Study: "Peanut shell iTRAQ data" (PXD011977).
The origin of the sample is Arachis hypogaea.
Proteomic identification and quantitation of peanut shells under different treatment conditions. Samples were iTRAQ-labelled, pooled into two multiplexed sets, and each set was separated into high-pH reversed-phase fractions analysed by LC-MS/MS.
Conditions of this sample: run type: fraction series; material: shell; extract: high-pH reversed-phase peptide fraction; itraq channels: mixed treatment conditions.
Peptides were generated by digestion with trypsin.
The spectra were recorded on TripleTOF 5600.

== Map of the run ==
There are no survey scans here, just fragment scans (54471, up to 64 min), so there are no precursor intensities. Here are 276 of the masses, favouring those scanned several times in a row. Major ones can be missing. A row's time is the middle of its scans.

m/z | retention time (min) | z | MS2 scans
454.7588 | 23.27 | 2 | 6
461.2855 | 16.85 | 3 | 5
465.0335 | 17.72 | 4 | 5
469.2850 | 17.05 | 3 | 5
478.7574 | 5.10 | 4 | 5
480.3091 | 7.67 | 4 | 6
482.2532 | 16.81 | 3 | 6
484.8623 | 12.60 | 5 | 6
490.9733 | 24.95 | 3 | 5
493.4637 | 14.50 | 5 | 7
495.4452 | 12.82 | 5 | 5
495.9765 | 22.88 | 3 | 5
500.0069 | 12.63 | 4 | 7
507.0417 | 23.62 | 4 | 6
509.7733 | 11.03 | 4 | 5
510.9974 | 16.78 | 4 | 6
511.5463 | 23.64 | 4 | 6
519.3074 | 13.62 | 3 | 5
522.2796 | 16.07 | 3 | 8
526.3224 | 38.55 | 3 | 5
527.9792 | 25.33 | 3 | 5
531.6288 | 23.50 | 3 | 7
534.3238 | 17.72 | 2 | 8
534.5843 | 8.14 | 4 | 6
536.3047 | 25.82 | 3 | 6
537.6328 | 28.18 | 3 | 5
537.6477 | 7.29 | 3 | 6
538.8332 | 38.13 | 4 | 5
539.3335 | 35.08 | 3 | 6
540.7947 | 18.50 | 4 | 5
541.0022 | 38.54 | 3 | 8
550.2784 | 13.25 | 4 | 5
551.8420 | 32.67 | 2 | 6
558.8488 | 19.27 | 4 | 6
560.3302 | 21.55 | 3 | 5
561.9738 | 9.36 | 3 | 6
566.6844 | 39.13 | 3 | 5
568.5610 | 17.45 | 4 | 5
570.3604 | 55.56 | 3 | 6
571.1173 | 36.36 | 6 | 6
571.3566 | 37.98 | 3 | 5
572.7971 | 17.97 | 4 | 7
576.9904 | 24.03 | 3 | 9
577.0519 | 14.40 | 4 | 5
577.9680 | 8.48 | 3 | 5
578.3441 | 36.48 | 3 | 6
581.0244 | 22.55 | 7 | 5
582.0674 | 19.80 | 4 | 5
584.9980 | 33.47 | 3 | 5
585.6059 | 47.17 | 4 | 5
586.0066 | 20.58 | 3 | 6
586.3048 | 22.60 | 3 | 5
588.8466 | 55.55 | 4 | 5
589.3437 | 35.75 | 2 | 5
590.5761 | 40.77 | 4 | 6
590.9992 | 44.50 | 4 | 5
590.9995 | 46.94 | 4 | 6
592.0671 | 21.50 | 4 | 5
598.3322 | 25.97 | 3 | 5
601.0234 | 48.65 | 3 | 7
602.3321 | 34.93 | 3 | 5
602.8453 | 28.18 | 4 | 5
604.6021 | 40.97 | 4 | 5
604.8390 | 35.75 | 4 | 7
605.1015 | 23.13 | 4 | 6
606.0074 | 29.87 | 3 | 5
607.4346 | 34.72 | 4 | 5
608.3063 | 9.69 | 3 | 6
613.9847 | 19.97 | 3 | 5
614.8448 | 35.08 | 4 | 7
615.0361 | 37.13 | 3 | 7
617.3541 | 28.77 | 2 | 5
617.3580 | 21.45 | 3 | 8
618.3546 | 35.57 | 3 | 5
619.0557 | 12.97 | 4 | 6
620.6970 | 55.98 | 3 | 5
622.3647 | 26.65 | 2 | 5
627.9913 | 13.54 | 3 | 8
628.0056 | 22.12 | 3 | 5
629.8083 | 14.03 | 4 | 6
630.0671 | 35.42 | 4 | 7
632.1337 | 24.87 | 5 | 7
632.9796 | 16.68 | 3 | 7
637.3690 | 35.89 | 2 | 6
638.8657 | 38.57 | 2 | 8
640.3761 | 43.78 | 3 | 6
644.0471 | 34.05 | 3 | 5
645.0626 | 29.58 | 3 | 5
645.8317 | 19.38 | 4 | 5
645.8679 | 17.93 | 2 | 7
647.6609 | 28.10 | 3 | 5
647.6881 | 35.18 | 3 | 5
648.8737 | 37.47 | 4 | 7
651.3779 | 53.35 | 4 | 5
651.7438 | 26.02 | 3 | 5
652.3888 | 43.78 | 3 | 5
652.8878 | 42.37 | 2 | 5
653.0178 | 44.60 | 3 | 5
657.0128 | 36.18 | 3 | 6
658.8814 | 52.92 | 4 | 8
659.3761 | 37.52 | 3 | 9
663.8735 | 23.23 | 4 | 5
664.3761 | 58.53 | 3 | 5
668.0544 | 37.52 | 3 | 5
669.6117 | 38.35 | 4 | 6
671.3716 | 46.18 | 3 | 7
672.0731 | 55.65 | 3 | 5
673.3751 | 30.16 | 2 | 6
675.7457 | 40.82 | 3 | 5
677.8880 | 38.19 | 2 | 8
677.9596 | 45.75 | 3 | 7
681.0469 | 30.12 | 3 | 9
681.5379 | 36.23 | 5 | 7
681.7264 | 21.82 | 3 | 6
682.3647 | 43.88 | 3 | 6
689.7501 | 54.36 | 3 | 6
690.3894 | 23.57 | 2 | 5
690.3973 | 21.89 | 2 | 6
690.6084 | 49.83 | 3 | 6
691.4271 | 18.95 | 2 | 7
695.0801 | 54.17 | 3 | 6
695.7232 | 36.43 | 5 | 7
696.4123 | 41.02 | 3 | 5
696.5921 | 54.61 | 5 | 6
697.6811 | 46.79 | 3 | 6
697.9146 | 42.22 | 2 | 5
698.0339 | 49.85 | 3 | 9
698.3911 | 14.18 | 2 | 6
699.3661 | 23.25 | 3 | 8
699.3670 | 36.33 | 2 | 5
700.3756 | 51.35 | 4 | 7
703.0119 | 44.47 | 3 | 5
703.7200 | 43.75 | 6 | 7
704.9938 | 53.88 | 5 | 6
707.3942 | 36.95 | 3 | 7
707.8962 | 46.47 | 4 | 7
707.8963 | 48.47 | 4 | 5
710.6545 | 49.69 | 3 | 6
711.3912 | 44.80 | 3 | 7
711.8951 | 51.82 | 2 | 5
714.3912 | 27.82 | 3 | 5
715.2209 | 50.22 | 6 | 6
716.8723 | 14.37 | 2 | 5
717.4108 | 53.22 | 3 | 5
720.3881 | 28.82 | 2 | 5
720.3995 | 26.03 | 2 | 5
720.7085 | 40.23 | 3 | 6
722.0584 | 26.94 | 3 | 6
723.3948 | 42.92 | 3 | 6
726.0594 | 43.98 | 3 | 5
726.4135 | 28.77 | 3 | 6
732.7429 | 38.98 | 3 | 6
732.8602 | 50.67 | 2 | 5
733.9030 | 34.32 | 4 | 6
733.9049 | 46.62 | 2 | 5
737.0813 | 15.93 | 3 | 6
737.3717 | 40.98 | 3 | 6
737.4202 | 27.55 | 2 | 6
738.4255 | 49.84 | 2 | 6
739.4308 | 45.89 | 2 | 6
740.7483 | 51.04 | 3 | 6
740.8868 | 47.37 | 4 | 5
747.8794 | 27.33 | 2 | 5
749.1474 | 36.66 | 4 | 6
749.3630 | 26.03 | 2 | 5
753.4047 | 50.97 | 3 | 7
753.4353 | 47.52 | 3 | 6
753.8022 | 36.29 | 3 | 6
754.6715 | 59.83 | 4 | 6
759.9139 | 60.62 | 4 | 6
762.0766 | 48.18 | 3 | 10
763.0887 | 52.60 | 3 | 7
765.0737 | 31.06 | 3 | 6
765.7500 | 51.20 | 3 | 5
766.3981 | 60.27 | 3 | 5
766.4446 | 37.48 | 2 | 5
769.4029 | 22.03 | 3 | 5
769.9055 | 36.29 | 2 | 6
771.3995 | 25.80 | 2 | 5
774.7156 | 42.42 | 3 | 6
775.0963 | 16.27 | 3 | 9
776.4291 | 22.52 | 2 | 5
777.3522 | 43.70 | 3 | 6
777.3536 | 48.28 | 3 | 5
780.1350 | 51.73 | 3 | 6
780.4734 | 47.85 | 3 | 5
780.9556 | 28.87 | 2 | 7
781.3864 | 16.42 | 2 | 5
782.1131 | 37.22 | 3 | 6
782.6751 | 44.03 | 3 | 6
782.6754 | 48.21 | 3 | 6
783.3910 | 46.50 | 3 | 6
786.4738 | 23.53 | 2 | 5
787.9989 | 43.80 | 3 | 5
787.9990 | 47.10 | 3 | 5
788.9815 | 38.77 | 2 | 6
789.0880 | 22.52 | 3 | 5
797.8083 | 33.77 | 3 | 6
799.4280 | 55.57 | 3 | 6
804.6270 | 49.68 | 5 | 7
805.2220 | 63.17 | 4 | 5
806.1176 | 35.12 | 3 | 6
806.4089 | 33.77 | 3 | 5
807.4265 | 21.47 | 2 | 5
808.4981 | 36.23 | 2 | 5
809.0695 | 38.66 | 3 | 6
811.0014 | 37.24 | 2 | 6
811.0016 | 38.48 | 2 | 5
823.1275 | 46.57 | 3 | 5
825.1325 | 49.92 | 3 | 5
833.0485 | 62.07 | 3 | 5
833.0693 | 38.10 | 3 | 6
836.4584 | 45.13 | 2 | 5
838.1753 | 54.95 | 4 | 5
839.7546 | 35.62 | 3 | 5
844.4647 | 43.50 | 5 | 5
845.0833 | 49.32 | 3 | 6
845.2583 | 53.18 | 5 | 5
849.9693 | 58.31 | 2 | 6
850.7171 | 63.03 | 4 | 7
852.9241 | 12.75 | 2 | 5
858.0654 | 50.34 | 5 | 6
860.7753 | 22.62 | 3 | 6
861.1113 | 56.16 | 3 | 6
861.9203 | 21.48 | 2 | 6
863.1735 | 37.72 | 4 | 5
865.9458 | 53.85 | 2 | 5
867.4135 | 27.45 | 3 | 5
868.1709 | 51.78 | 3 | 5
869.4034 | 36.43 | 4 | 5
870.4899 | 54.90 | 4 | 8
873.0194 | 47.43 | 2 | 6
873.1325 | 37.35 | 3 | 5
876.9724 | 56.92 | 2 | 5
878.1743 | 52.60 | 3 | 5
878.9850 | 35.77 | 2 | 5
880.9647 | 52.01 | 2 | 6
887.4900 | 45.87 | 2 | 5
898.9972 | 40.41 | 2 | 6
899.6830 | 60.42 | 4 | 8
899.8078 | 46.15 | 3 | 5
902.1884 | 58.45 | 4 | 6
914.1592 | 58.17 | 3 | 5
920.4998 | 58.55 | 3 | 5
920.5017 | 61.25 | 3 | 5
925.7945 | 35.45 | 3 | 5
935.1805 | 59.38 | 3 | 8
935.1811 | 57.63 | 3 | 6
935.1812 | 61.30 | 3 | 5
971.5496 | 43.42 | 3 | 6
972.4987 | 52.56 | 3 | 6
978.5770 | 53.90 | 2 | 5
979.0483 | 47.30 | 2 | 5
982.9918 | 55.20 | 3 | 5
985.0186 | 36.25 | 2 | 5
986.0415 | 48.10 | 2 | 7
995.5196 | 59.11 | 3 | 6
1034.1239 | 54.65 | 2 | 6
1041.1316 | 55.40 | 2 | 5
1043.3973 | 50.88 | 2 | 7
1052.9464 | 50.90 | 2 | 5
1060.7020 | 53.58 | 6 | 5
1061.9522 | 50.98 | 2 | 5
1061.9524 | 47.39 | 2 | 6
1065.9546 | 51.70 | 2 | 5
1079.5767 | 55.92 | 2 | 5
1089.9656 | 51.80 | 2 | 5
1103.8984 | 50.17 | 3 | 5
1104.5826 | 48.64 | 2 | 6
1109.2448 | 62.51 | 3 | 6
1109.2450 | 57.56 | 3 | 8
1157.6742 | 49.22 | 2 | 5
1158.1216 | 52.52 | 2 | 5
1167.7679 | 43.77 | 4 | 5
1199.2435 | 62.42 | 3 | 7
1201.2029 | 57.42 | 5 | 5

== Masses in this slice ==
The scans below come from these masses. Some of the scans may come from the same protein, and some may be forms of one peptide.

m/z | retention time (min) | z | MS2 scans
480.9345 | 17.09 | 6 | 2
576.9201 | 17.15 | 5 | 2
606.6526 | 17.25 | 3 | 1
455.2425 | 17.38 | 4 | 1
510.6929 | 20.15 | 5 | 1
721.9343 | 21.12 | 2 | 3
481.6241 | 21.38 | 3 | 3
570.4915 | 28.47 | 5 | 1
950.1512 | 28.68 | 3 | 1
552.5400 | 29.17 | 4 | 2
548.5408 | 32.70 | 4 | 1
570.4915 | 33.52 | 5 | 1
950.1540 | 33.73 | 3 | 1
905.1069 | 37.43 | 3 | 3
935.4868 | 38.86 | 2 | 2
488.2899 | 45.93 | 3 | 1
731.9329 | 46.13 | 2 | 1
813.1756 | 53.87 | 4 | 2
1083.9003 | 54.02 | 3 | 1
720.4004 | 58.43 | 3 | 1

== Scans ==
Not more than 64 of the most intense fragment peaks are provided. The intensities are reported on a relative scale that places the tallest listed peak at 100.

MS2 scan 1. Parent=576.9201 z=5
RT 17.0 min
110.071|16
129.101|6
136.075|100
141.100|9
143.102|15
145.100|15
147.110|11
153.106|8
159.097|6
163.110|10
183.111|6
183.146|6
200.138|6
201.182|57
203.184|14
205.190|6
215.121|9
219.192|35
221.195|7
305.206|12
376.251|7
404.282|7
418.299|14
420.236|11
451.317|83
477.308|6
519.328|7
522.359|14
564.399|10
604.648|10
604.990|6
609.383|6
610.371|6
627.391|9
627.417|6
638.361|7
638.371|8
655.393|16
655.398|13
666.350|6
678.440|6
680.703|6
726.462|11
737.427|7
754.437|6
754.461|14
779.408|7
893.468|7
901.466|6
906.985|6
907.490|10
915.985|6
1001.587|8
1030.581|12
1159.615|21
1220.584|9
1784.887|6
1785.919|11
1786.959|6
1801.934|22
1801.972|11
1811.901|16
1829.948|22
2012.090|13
Match: (itraq8)-RGHVFEEMQRPGTPLYNIK(itraq8)
ID confidence: 99%
Alternative assignments: n/a
Protein: Tr-type G domain-containing protein (Ahy_B08g091358, A0A444Y212)
Annotated peaks: [(136.075, "imm(Y)"), (451.317, "y1"), (1801.934, "a13"), (1829.948, "b13"), (1159.615, "b7"), (655.393, "b3"), (110.071, "imm(H)"), (1811.901, "b13-18"), (754.461, "b4"), (1030.581, "b6"), (726.462, "a4"), (564.399, "y2"), (627.391, "a3"), (638.371, "b3-17"), (779.408, "b10-17(2+)"), (737.427, "b4-17"), (680.703, "b15(3+)"), (678.440, "y3")]

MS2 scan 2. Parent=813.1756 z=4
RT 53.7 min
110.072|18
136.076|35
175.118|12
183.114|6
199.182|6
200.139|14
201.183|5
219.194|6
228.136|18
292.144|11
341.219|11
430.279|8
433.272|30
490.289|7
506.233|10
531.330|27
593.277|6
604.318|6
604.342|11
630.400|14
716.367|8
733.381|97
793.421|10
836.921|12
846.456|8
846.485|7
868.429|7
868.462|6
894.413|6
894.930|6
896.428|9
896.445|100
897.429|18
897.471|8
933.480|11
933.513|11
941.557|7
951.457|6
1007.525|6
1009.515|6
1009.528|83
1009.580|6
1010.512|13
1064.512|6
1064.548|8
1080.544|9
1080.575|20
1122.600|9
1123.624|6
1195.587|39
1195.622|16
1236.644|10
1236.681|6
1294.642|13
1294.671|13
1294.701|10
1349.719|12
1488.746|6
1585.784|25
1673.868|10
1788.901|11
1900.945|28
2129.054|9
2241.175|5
Match: (itraq8)-QGNEYLINLIDSPGHVDFSSEVTAALR
ID confidence: 99%
Alternative assignments: n/a
Protein: Tr-type G domain-containing protein (Ahy_B08g091358, A0A444Y212)
Annotated peaks: [(896.445, "b5"), (733.381, "b4"), (1009.528, "b6"), (1195.587, "y11"), (136.076, "imm(Y)"), (433.272, "b1"), (1900.945, "y18"), (531.330, "y5"), (1585.784, "y15"), (1080.575, "y10"), (228.136, "int. IN"), (110.072, "imm(H)"), (200.139, "int. IN-28"), (630.400, "y6"), (1294.671, "y12"), (1349.719, "b9"), (175.118, "y1"), (836.921, "y16(2+)"), (604.342, "b3"), (292.144, "int. PGH"), (341.219, "int. LIN"), (933.513, "y9"), (506.233, "int. PGHVD"), (1236.644, "b8"), (1122.600, "b7"), (716.367, "y13(2+)"), (846.456, "y8"), (430.279, "y4"), (1064.548, "y20(2+)"), (490.289, "b2"), (1007.525, "y19(2+)"), (1488.746, "y14"), (2241.175, "y21")]

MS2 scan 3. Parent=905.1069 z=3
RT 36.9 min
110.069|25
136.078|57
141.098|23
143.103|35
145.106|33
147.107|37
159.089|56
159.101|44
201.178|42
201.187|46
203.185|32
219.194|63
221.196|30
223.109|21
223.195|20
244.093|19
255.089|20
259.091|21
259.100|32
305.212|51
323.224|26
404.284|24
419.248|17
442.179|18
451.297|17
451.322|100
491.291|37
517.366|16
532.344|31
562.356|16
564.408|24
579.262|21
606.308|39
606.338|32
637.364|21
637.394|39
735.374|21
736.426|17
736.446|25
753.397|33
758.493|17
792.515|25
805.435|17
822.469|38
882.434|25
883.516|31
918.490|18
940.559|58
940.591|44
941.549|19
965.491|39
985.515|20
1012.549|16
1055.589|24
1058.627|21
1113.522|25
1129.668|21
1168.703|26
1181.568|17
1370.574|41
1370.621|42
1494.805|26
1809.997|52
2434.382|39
Match: (itraq8)-WDFETEEEWATYNEQK(itraq8)
ID confidence: 99%
Alternative assignments: n/a
Protein: RED-like N-terminal domain-containing protein (Ahy_B03g066055, A0A445A2Y5)
Annotated peaks: [(451.322, "y1"), (136.078, "imm(Y)"), (159.089, "imm(W)"), (305.212, "tag ion"), (1370.621, "b8"), (606.308, "b2"), (965.491, "b5-18"), (822.469, "y4"), (491.291, "b1"), (753.397, "b3"), (882.434, "b4"), (735.374, "b3-18"), (985.515, "y5"), (805.435, "y4-17"), (562.356, "y2-17")]

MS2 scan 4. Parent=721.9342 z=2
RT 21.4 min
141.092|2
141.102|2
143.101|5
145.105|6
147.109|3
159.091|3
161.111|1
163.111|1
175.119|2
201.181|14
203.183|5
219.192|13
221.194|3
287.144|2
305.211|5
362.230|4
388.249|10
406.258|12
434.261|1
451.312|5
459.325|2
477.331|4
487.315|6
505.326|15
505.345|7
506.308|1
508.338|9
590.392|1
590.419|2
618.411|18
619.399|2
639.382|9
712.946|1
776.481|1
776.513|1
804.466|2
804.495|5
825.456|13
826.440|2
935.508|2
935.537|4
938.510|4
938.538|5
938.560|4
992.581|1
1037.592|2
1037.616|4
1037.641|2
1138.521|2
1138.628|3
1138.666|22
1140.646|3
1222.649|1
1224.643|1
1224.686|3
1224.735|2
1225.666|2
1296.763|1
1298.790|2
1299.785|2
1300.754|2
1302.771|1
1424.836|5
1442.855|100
Match: (itraq8)-TVIWMGK(itraq8)
ID confidence: 99%
Alternative assignments: n/a
Protein: Tr-type G domain-containing protein (Ahy_B08g091358, A0A444Y212)
Annotated peaks: [(1442.855, "parent"), (618.411, "b3"), (505.326, "b2"), (825.456, "y4"), (406.258, "b1"), (639.382, "y3"), (508.338, "y2"), (487.315, "b2-18"), (451.312, "y1"), (938.538, "y5"), (804.495, "b4"), (305.211, "tag ion"), (1037.616, "y6"), (935.537, "b5"), (477.331, "a2"), (159.091, "imm(W)"), (590.419, "a3")]

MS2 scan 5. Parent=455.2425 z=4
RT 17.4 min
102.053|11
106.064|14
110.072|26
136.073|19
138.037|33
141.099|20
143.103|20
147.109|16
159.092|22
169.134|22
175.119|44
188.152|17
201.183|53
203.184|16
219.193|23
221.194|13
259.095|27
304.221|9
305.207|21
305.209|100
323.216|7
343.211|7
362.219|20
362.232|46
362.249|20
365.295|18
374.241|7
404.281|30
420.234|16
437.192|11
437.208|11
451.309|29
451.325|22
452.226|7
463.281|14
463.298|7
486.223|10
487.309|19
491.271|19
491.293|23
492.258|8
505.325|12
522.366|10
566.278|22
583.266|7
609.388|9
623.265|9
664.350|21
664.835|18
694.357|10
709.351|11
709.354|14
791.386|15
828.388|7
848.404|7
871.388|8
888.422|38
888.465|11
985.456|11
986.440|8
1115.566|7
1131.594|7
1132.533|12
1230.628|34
Match: (itraq8)-GEPVSRPPAWMMR
ID confidence: 99%
Alternative assignments: n/a
Protein: Uroporphyrinogen decarboxylase (Ahy_A07g037247, A0A445CI62)
Annotated peaks: [(362.232, "b1"), (175.119, "y1"), (888.422, "y7"), (1230.628, "y10"), (159.092, "imm(W)"), (566.278, "y9(2+)"), (664.350, "y11(2+)"), (491.271, "b2"), (463.281, "a2"), (437.208, "y3"), (871.388, "y7-17"), (343.211, "int. VSR"), (583.266, "int. PPAWM")]

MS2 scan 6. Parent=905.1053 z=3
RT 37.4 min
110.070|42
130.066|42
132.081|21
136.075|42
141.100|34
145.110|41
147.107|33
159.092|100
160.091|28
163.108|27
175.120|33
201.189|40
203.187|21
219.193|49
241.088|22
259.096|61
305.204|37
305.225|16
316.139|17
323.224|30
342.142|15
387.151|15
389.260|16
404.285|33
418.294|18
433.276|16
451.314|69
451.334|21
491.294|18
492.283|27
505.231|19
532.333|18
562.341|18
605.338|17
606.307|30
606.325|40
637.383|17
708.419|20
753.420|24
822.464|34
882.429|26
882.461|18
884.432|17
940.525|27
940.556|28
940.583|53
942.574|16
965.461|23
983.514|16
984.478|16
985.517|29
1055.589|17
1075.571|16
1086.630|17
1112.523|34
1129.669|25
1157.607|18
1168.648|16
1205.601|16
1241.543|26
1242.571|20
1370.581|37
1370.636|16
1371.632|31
The same precursor as scan 3. Recurring here: that scan's b1, b4, y1, y4 and y5.
Match: (itraq8)-WDFETEEEWATYNEQK(itraq8)
ID confidence: 99%
Alternative assignments: n/a
Protein: RED-like N-terminal domain-containing protein (Ahy_B03g066055, A0A445A2Y5)
Annotated peaks: [(159.092, "imm(W)"), (451.314, "y1"), (136.075, "imm(Y)"), (606.325, "b2"), (1370.581, "b8"), (1112.523, "b6"), (822.464, "y4"), (985.517, "y5"), (1241.543, "b7"), (882.429, "b4"), (965.461, "b5-18"), (708.419, "y3"), (1157.607, "y7"), (562.341, "y2-17"), (491.294, "b1")]

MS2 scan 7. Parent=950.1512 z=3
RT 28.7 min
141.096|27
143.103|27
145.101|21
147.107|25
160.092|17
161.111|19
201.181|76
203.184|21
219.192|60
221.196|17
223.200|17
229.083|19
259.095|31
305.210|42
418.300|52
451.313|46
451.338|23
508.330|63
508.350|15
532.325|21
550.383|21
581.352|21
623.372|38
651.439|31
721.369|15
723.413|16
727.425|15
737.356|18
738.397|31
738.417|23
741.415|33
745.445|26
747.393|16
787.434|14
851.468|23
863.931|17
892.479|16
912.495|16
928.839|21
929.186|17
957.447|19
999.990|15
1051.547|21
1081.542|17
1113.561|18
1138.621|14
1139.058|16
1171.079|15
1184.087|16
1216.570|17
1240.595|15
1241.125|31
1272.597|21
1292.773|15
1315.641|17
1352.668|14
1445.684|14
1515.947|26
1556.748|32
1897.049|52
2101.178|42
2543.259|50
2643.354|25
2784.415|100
Match: (itraq8)-LYMEARPM(ox)EDGLAEAIDDGK(itraq8)
ID confidence: 90%
Alternative assignments: (itraq8)-LYM(ox)EARPMEDGLAEAIDDGK(itraq8), 10%
The doubt is over which residue is modified.
Protein: Tr-type G domain-containing protein (Ahy_B08g091358, A0A444Y212)
Annotated peaks, assuming the first: [(508.330, "y2"), (418.300, "b1"), (451.313, "y1"), (623.372, "y3"), (1556.748, "b10"), (738.397, "y4"), (851.468, "y5"), (581.352, "b2"), (1051.547, "y7"), (1113.561, "b17(2+)"), (863.931, "b12(2+)"), (912.495, "b5"), (1171.079, "b18(2+)"), (721.369, "b9(2+)")]

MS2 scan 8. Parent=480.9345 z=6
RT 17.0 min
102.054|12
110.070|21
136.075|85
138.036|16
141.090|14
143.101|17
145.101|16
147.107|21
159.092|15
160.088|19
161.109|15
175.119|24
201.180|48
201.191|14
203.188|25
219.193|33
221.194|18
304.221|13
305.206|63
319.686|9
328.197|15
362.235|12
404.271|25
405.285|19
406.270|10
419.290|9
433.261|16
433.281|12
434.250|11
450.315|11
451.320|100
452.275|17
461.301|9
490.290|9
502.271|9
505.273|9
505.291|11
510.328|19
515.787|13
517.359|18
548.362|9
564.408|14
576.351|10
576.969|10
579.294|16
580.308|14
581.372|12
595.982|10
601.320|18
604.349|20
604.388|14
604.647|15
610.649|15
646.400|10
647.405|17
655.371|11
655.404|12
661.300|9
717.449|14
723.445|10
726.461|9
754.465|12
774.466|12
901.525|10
Same neutral mass as scan 1, in a different charge state and at about the same time. Shared peaks include scan 1's b3, b4, y1 and y2.
Match: (itraq8)-RGHVFEEMQRPGTPLYNIK(itraq8)
ID confidence: 99%
Alternative assignments: n/a
Protein: Tr-type G domain-containing protein (Ahy_B08g091358, A0A444Y212)
Annotated peaks: [(451.320, "y1"), (136.075, "imm(Y)"), (110.070, "imm(H)"), (328.197, "b3(2+)"), (610.649, "b13(3+)"), (564.408, "y2"), (580.308, "b7(2+)"), (515.787, "b6(2+)"), (754.465, "b4"), (655.404, "b3"), (102.054, "imm(E)"), (901.525, "b5"), (576.969, "b12(3+)"), (319.686, "b3-17(2+)")]

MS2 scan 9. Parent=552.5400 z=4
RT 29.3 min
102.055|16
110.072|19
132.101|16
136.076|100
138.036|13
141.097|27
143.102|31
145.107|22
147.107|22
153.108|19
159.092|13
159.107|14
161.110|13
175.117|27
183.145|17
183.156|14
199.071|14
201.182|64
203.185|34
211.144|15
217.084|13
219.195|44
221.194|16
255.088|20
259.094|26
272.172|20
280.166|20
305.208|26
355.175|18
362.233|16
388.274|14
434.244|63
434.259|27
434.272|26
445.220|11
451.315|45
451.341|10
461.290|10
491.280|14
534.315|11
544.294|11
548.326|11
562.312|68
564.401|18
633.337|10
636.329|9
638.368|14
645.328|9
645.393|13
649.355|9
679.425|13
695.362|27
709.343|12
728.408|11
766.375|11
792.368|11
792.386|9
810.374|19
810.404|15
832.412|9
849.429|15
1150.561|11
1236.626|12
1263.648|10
Match: (itraq8)-EQM(ox)TPLSEYEDK(itraq8)L
ID confidence: 99%
Alternative assignments: n/a
Protein: Tr-type G domain-containing protein (Ahy_B08g091358, A0A444Y212)
Annotated peaks: [(136.076, "imm(Y)"), (562.312, "b2"), (434.259, "b1"), (564.401, "y2"), (132.101, "y1"), (102.055, "imm(E)"), (810.404, "b4"), (679.425, "y3"), (709.343, "b3"), (1236.626, "b8"), (534.315, "a2"), (544.294, "b2-18"), (792.386, "b4-18")]

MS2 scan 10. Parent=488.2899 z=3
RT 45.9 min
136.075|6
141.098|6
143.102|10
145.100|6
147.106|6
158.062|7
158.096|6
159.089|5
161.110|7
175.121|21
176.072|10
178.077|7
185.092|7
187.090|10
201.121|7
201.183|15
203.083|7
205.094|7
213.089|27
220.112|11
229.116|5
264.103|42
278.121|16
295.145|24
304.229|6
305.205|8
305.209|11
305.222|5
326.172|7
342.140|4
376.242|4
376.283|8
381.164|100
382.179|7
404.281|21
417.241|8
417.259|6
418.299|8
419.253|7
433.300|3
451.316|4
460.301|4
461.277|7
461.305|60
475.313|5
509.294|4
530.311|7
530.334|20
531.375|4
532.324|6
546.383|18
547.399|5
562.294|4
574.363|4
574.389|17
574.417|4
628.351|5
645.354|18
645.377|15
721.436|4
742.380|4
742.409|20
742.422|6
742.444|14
Match: (itraq8)-VGLFPDILER
ID confidence: 99%
Alternative assignments: n/a
Protein: Cyclin delta-3 (Ahy_Scaffold1g106933, A0A444WTE4)
Annotated peaks: [(461.305, "b2"), (404.281, "b1"), (175.121, "y1"), (742.409, "y6"), (530.334, "y4"), (645.354, "y5"), (546.383, "a3"), (574.389, "b3"), (376.283, "a1"), (417.241, "y3"), (326.172, "int. PDI"), (433.300, "a2")]

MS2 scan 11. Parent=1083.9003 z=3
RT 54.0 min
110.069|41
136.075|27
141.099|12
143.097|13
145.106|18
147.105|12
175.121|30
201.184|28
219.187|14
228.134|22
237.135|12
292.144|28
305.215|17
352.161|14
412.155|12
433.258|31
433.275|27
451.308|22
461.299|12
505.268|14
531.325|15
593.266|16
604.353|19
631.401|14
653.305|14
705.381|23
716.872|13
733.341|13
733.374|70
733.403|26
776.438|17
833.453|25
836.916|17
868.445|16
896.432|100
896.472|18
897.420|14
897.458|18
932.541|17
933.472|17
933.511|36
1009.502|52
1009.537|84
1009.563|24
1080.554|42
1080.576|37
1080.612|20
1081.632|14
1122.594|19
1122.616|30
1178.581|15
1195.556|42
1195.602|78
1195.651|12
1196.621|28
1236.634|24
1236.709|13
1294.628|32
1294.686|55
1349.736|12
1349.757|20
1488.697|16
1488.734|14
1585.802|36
Same neutral mass as scan 2, at another charge and at about the same time. Shared peaks include that scan's y5, y9, y10, y11, y12, y14, y15 and y16(2+).
Match: (itraq8)-QGNEYLINLIDSPGHVDFSSEVTAALR
ID confidence: 99%
Alternative assignments: n/a
Protein: Tr-type G domain-containing protein (Ahy_B08g091358, A0A444Y212)
Annotated peaks: [(896.432, "b5"), (1009.537, "b6"), (1195.602, "y11"), (733.374, "b4"), (1294.686, "y12"), (110.069, "imm(H)"), (1080.576, "y10"), (1585.802, "y15"), (933.511, "y9"), (1122.616, "b7"), (175.121, "y1"), (292.144, "int. PGH"), (433.275, "b1"), (136.075, "imm(Y)"), (1236.634, "b8"), (228.134, "int. IN"), (305.215, "tag ion"), (836.916, "y16(2+)"), (868.445, "a5"), (1178.581, "y11-17"), (531.325, "y5"), (653.305, "int. PGHVDF"), (1488.734, "y14"), (352.161, "int. HVD"), (1349.736, "b9"), (237.135, "int. HV")]

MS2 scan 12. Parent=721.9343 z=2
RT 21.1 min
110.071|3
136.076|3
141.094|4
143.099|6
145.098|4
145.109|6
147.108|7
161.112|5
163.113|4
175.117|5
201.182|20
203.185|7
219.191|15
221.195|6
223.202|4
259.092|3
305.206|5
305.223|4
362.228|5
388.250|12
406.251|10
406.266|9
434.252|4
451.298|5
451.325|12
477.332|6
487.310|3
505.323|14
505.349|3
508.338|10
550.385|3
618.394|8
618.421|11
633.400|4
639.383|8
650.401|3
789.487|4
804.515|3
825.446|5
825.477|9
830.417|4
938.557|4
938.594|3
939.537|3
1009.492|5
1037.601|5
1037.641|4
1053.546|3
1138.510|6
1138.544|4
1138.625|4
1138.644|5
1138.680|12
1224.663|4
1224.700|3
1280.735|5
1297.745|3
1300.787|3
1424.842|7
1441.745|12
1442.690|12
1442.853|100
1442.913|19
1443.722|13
Same precursor as scan 4 and at about the same time. Recurring here: scan 4's b1, b2, b3, y2, y3, y4, y5 and y6.
Match: (itraq8)-TVIWMGK(itraq8)
ID confidence: 99%
Alternative assignments: n/a
Protein: Tr-type G domain-containing protein (Ahy_B08g091358, A0A444Y212)
Annotated peaks: [(505.323, "b2"), (451.325, "y1"), (618.421, "b3"), (508.338, "y2"), (406.266, "b1"), (639.383, "y3"), (477.332, "a2"), (825.446, "y4"), (1037.601, "y6"), (938.557, "y5"), (487.310, "b2-18")]

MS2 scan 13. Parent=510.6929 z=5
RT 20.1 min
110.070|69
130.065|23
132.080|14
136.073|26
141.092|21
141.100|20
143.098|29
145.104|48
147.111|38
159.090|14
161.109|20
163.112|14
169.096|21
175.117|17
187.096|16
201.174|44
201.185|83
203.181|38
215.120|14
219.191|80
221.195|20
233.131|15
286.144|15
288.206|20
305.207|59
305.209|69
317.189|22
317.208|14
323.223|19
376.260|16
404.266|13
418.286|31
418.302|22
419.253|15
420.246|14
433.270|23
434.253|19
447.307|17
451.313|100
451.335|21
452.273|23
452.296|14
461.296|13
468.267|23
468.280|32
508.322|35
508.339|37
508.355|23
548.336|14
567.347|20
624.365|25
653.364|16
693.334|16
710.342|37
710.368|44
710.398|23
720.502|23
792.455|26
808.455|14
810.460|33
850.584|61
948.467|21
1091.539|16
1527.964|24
Match: (itraq8)-IK(itraq8)PAVNQIETHPYFQR
ID confidence: 90%
Alternative assignments: n/a
Protein: NADP-dependent oxidoreductase domain-containing protein (Ahy_B03g068028, A0A445A8S3)
Annotated peaks: [(110.070, "imm(H)"), (850.584, "b2"), (710.368, "y5"), (136.073, "imm(Y)"), (792.455, "b15(3+)"), (418.302, "b1"), (948.467, "y7"), (175.117, "y1"), (693.334, "y5-17")]

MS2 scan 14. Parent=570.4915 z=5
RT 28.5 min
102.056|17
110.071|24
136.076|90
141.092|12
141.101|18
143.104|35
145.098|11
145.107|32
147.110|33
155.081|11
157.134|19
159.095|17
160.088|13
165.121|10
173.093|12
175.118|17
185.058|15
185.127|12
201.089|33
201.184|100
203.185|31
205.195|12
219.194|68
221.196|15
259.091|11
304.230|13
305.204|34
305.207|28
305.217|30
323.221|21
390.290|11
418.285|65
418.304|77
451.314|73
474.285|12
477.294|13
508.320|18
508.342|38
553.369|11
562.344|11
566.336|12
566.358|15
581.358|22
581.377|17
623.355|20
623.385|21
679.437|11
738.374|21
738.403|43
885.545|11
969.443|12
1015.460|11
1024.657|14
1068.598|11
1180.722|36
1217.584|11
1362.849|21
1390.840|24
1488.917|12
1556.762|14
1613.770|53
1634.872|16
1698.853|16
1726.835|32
The same neutral mass as scan 7, in a different charge state and at about the same time. Shared peaks include scan 7's b1, b2, b10, y1, y2 and y4.
Match: (itraq8)-LYMEARPM(ox)EDGLAEAIDDGK(itraq8)
ID confidence: 80%
Alternative assignments: (itraq8)-LYM(ox)EARPMEDGLAEAIDDGK(itraq8), 20%
The doubt is over which residue is modified.
Protein: Tr-type G domain-containing protein (Ahy_B08g091358, A0A444Y212)
Annotated peaks, assuming the first: [(136.076, "imm(Y)"), (418.304, "b1"), (451.314, "y1"), (1613.770, "b11"), (738.403, "y4"), (508.342, "y2"), (1726.835, "b12"), (581.358, "b2"), (623.355, "y3"), (102.056, "imm(E)"), (1698.853, "a12"), (1556.762, "b10"), (553.369, "a2"), (1068.598, "b6")]

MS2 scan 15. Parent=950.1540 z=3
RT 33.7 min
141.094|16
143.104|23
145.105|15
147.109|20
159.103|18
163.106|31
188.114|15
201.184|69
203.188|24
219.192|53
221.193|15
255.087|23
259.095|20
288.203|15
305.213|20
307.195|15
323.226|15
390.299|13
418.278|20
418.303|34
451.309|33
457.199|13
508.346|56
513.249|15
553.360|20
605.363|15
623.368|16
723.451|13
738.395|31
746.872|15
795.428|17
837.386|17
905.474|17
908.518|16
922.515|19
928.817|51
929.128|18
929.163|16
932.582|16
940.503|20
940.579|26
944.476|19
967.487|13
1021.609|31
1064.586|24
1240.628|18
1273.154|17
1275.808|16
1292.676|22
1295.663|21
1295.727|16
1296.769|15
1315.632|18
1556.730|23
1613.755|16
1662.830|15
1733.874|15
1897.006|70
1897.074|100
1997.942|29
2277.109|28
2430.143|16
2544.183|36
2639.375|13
The same precursor as scan 7, but 5 min later. A modification may sit on another residue here, which would move the fragments between the two sites. The peaks in common include scan 7's b1, b10, y3 and y4.
Match: (itraq8)-LYM(ox)EARPMEDGLAEAIDDGK(itraq8)
ID confidence: 55%
Alternative assignments: (itraq8)-LYMEARPM(ox)EDGLAEAIDDGK(itraq8), 30%
The doubt is over which residue is modified.
Protein: Tr-type G domain-containing protein (Ahy_B08g091358, A0A444Y212)
Annotated peaks, assuming the first: [(508.346, "y2"), (928.817, "parent-64(3+)"), (418.303, "b1"), (738.395, "y4"), (1997.942, "b15"), (2277.109, "b18-64"), (1556.730, "b10"), (1292.676, "y10"), (1295.663, "b8-17"), (305.213, "tag ion"), (553.360, "a2"), (922.515, "y6"), (944.476, "parent-17(3+)"), (905.474, "y6-17"), (623.368, "y3"), (1613.755, "b11"), (1733.874, "b13-64"), (605.363, "y3-18"), (390.299, "a1")]

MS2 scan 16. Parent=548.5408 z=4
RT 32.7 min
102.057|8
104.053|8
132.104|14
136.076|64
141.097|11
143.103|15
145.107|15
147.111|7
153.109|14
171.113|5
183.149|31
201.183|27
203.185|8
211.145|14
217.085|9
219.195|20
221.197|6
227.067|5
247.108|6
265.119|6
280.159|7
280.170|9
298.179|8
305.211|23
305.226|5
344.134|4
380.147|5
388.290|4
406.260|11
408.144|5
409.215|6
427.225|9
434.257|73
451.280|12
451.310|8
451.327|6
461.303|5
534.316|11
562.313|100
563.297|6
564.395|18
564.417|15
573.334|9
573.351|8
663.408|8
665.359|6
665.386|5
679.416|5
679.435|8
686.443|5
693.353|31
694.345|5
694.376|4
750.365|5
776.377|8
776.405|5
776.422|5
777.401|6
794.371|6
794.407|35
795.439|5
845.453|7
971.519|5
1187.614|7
Compared with scan 9, this peptide measures about 16.00 Da lighter. Shared peaks include that scan's b1, b2, y1, y2 and y3. Shifted by that mass: scan 9's b3 to 693.353, b4 to 794.407.
Match: (itraq8)-EQMTPLSEYEDK(itraq8)L
ID confidence: 99%
Alternative assignments: n/a
Protein: Tr-type G domain-containing protein (Ahy_B08g091358, A0A444Y212)
Annotated peaks: [(562.313, "b2"), (434.257, "b1"), (136.076, "imm(Y)"), (794.407, "b4"), (183.149, "int. PL-28"), (693.353, "b3"), (305.211, "tag ion"), (564.395, "y2"), (211.145, "int. PL"), (132.104, "y1"), (534.316, "a2"), (406.260, "a1"), (217.085, "int. SE"), (679.435, "y3"), (104.053, "imm(M)"), (298.179, "int. PLS"), (102.057, "imm(E)"), (1187.614, "y7"), (665.359, "a3"), (408.144, "int. YED"), (776.405, "b4-18"), (971.519, "y5"), (380.147, "int. SEY")]

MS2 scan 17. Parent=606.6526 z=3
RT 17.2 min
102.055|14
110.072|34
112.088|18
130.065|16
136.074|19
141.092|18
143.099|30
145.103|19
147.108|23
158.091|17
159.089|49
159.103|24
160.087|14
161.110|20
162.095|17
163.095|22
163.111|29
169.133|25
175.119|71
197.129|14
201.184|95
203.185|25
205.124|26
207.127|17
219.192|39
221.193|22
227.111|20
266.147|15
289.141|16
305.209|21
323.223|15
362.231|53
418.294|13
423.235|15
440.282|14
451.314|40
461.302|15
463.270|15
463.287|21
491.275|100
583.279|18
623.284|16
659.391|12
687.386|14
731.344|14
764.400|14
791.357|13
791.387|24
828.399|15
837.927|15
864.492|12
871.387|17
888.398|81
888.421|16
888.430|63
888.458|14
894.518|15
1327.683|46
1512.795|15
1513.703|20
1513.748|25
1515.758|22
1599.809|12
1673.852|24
Same neutral mass as scan 5, in a different charge state and at about the same time. Recurring here: scan 5's b1, b2, y1 and y7.
Match: (itraq8)-GEPVSRPPAWMMR
ID confidence: 99%
Alternative assignments: n/a
Protein: Uroporphyrinogen decarboxylase (Ahy_A07g037247, A0A445CI62)
Annotated peaks: [(491.275, "b2"), (175.119, "y1"), (362.231, "b1"), (159.089, "imm(W)"), (1327.683, "y11"), (463.287, "a2"), (112.088, "imm(R-17)"), (158.091, "y1-17"), (871.387, "y7-17"), (623.284, "y4"), (888.421, "y7"), (266.147, "int. PPA"), (1512.795, "b11"), (102.055, "imm(E)"), (687.386, "b4"), (791.357, "y6")]

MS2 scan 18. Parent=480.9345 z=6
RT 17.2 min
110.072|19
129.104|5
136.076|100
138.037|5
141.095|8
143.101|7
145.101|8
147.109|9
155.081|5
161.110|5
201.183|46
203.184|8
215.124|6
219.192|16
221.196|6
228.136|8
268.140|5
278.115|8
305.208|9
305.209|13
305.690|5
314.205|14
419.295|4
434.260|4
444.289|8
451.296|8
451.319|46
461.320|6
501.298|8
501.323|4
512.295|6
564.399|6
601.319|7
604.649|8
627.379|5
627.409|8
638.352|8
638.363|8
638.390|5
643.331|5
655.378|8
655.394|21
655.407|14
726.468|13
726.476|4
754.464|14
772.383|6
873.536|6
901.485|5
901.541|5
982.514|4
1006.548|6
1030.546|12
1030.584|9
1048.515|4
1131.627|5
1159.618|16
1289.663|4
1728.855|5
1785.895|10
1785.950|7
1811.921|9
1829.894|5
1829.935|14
Same precursor as scan 8 and at about the same time. The peaks in common include scan 8's b3, b4, b5, y1 and y2.
Match: (itraq8)-RGHVFEEMQRPGTPLYNIK(itraq8)
ID confidence: 99%
Alternative assignments: n/a
Protein: Tr-type G domain-containing protein (Ahy_B08g091358, A0A444Y212)
Annotated peaks: [(136.076, "imm(Y)"), (451.319, "y1"), (655.394, "b3"), (110.072, "imm(H)"), (1159.618, "b7"), (1829.935, "b13"), (754.464, "b4"), (726.468, "a4"), (1811.921, "b13-18"), (1030.584, "b6"), (278.115, "int. YN"), (638.363, "b3-17"), (228.136, "int. NI"), (627.409, "a3"), (461.320, "b1"), (873.536, "a5"), (564.399, "y2"), (155.081, "int. PG"), (901.541, "b5"), (1131.627, "a7")]

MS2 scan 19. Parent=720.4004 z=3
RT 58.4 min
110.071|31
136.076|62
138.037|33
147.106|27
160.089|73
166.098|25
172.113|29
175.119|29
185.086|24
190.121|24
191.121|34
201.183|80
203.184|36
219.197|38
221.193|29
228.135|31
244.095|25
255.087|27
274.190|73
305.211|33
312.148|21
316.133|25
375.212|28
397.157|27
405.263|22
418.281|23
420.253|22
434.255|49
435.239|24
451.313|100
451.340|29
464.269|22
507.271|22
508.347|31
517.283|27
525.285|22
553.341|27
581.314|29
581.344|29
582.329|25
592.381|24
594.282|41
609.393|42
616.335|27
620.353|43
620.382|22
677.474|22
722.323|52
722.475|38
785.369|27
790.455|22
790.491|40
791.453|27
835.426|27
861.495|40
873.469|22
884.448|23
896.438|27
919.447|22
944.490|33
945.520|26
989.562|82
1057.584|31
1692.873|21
Match: (itraq8)-DSLVAAAGIIAQEVAGDVR
ID confidence: 99%
Alternative assignments: n/a
Protein: Tr-type G domain-containing protein (Ahy_B08g091358, A0A444Y212)
Annotated peaks: [(989.562, "b8"), (274.190, "y2"), (620.353, "b3"), (861.495, "b6"), (305.211, "tag ion"), (944.490, "y9"), (1057.584, "y10"), (228.135, "int. VAG"), (175.119, "y1"), (517.283, "y5"), (616.335, "y6"), (244.095, "int. AGD"), (507.271, "b2"), (790.455, "b5")]

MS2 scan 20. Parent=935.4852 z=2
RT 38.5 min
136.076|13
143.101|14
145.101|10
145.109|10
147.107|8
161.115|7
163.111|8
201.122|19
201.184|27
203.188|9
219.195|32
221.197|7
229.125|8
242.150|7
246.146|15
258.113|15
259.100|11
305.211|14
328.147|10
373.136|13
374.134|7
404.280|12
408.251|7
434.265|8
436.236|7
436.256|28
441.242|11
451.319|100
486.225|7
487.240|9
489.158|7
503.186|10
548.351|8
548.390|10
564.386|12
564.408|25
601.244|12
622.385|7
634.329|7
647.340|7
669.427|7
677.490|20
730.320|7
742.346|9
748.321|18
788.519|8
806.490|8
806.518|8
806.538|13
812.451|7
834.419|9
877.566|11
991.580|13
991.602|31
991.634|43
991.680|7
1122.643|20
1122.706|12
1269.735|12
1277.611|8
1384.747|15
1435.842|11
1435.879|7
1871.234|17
Match: DLQEDFMGGAEIIK(itraq8)
ID confidence: 99%
Alternative assignments: n/a
Protein: Tr-type G domain-containing protein (Ahy_B08g091358, A0A444Y212)
Annotated peaks: [(451.319, "y1"), (991.602, "y7"), (564.408, "y2"), (677.490, "y3"), (1122.643, "y8"), (201.122, "a2"), (748.321, "b6"), (1384.747, "y10"), (373.136, "int. QED"), (806.538, "y4"), (1269.735, "y9"), (601.244, "b5"), (877.566, "y5"), (788.519, "y4-18"), (486.225, "b4")]

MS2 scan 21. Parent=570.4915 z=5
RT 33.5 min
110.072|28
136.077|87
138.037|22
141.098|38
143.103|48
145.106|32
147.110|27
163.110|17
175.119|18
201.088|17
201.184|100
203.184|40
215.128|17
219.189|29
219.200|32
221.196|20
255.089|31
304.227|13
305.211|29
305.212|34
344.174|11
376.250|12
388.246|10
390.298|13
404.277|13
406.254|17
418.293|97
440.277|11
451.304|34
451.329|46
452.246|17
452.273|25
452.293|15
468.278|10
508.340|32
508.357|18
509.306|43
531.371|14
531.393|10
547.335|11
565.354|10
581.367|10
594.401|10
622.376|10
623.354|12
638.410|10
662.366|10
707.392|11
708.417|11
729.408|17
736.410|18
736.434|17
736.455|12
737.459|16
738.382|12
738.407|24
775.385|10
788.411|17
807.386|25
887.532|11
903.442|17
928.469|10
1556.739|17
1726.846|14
The same neutral mass as scan 7, at another charge, but 5 min later. A modification may sit on another residue here, which would move the fragments between the two sites. Shared peaks include that scan's b1, b2, b10, y2 and y4.
Match: (itraq8)-LYM(ox)EARPMEDGLAEAIDDGK(itraq8)
ID confidence: 85%
Alternative assignments: n/a
Protein: Tr-type G domain-containing protein (Ahy_B08g091358, A0A444Y212)
Annotated peaks: [(418.293, "b1"), (136.077, "imm(Y)"), (305.212, "tag ion"), (508.340, "y2"), (807.386, "b11(2+)"), (1556.739, "b10"), (1726.846, "b12"), (390.298, "a1"), (623.354, "y3"), (738.382, "y4"), (928.469, "b5"), (581.367, "b2")]

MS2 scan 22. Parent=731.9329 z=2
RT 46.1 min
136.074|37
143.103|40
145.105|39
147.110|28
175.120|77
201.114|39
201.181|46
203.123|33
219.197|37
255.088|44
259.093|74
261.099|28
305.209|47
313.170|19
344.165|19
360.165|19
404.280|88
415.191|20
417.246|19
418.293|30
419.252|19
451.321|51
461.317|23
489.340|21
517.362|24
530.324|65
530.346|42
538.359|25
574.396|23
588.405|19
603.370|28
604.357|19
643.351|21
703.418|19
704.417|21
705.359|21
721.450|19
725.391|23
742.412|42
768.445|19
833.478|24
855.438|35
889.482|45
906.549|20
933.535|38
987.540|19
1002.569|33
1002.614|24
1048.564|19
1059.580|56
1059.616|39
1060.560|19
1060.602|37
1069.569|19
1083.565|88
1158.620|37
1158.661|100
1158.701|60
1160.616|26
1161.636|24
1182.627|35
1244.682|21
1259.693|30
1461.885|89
The same neutral mass as scan 10, in a different charge state and at about the same time. Recurring here: scan 10's b1, b3, y1, y3, y4 and y6.
Match: (itraq8)-VGLFPDILER
ID confidence: 99%
Alternative assignments: n/a
Protein: Cyclin delta-3 (Ahy_Scaffold1g106933, A0A444WTE4)
Annotated peaks: [(404.280, "b1"), (175.120, "y1"), (530.324, "y4"), (1059.580, "y9"), (889.482, "y7"), (742.412, "y6"), (933.535, "b6"), (1002.569, "y8"), (725.391, "y6-17"), (574.396, "b3"), (721.450, "b4"), (417.246, "y3")]

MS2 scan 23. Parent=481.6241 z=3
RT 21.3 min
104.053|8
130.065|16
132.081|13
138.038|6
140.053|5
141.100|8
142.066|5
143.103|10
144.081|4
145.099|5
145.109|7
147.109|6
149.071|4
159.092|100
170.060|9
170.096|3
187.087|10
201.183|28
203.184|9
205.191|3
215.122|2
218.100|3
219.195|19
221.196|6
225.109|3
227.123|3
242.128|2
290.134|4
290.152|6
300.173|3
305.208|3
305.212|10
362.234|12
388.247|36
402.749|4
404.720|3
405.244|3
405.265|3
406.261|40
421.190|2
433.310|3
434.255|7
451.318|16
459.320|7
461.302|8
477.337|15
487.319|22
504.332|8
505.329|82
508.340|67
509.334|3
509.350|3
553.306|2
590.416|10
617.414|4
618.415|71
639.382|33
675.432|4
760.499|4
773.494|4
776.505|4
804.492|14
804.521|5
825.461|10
The same neutral mass as scan 4, at another charge and at about the same time. The peaks in common include scan 4's b1, b2, b3, b4, y1, y2, y3 and y4.
Match: (itraq8)-TVIWMGK(itraq8)
ID confidence: 99%
Alternative assignments: n/a
Protein: Tr-type G domain-containing protein (Ahy_B08g091358, A0A444Y212)
Annotated peaks: [(159.092, "imm(W)"), (505.329, "b2"), (618.415, "b3"), (508.340, "y2"), (406.261, "b1"), (639.382, "y3"), (487.319, "b2-18"), (451.318, "y1"), (477.337, "a2"), (804.492, "b4"), (825.461, "y4"), (590.416, "a3"), (305.212, "tag ion"), (104.053, "imm(M)"), (300.173, "int. IW"), (433.310, "y1-18"), (404.720, "y4-17(2+)")]

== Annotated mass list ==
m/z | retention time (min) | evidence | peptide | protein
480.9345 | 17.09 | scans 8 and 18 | (itraq8)-RGHVFEEMQRPGTPLYNIK(itraq8) | Tr-type G domain-containing protein (A0A444Y212)
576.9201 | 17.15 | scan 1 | (itraq8)-RGHVFEEMQRPGTPLYNIK(itraq8) | Tr-type G domain-containing protein (A0A444Y212)
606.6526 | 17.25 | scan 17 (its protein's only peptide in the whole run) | (itraq8)-GEPVSRPPAWMMR | Uroporphyrinogen decarboxylase (A0A445CI62) (rests on one peptide)
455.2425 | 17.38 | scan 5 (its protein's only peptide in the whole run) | (itraq8)-GEPVSRPPAWMMR | Uroporphyrinogen decarboxylase (A0A445CI62) (rests on one peptide)
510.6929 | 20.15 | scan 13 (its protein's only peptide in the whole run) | (itraq8)-IK(itraq8)PAVNQIETHPYFQR | NADP-dependent oxidoreductase domain-containing protein (A0A445A8S3) (rests on one peptide)
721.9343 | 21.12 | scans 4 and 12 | (itraq8)-TVIWMGK(itraq8) | Tr-type G domain-containing protein (A0A444Y212)
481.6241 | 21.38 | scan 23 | (itraq8)-TVIWMGK(itraq8) | Tr-type G domain-containing protein (A0A444Y212)
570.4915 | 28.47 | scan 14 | (itraq8)-LYMEARPM(ox)EDGLAEAIDDGK(itraq8) (site uncertain) | Tr-type G domain-containing protein (A0A444Y212)
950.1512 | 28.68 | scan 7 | (itraq8)-LYMEARPM(ox)EDGLAEAIDDGK(itraq8) (site uncertain) | Tr-type G domain-containing protein (A0A444Y212)
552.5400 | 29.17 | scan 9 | (itraq8)-EQM(ox)TPLSEYEDK(itraq8)L | Tr-type G domain-containing protein (A0A444Y212)
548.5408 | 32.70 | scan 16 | (itraq8)-EQMTPLSEYEDK(itraq8)L | Tr-type G domain-containing protein (A0A444Y212)
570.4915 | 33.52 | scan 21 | (itraq8)-LYM(ox)EARPMEDGLAEAIDDGK(itraq8) | Tr-type G domain-containing protein (A0A444Y212)
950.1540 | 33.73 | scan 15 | (itraq8)-LYM(ox)EARPMEDGLAEAIDDGK(itraq8) (site uncertain) | Tr-type G domain-containing protein (A0A444Y212)
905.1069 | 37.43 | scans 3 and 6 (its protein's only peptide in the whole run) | (itraq8)-WDFETEEEWATYNEQK(itraq8) | RED-like N-terminal domain-containing protein (A0A445A2Y5) (rests on one peptide)
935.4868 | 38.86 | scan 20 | DLQEDFMGGAEIIK(itraq8) | Tr-type G domain-containing protein (A0A444Y212)
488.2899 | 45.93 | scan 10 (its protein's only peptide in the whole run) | (itraq8)-VGLFPDILER | Cyclin delta-3 (A0A444WTE4) (rests on one peptide)
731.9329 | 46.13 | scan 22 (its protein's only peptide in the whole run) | (itraq8)-VGLFPDILER | Cyclin delta-3 (A0A444WTE4) (rests on one peptide)
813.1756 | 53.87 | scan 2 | (itraq8)-QGNEYLINLIDSPGHVDFSSEVTAALR | Tr-type G domain-containing protein (A0A444Y212)
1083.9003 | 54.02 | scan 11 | (itraq8)-QGNEYLINLIDSPGHVDFSSEVTAALR | Tr-type G domain-containing protein (A0A444Y212)
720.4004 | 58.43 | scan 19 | (itraq8)-DSLVAAAGIIAQEVAGDVR | Tr-type G domain-containing protein (A0A444Y212)

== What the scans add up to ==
- Scans 1, 2, 4, 7, 8, 9, 11, 12, 14, 15, 16, 18, 19, 20, 21 and 23: 7 peptides of Tr-type G domain-containing protein (Ahy_B08g091358, A0A444Y212). These scans cover residues 166-184, 223-249, 561-567, 673-686, 716-735, 881-899 and 960-972 of its 972 residues.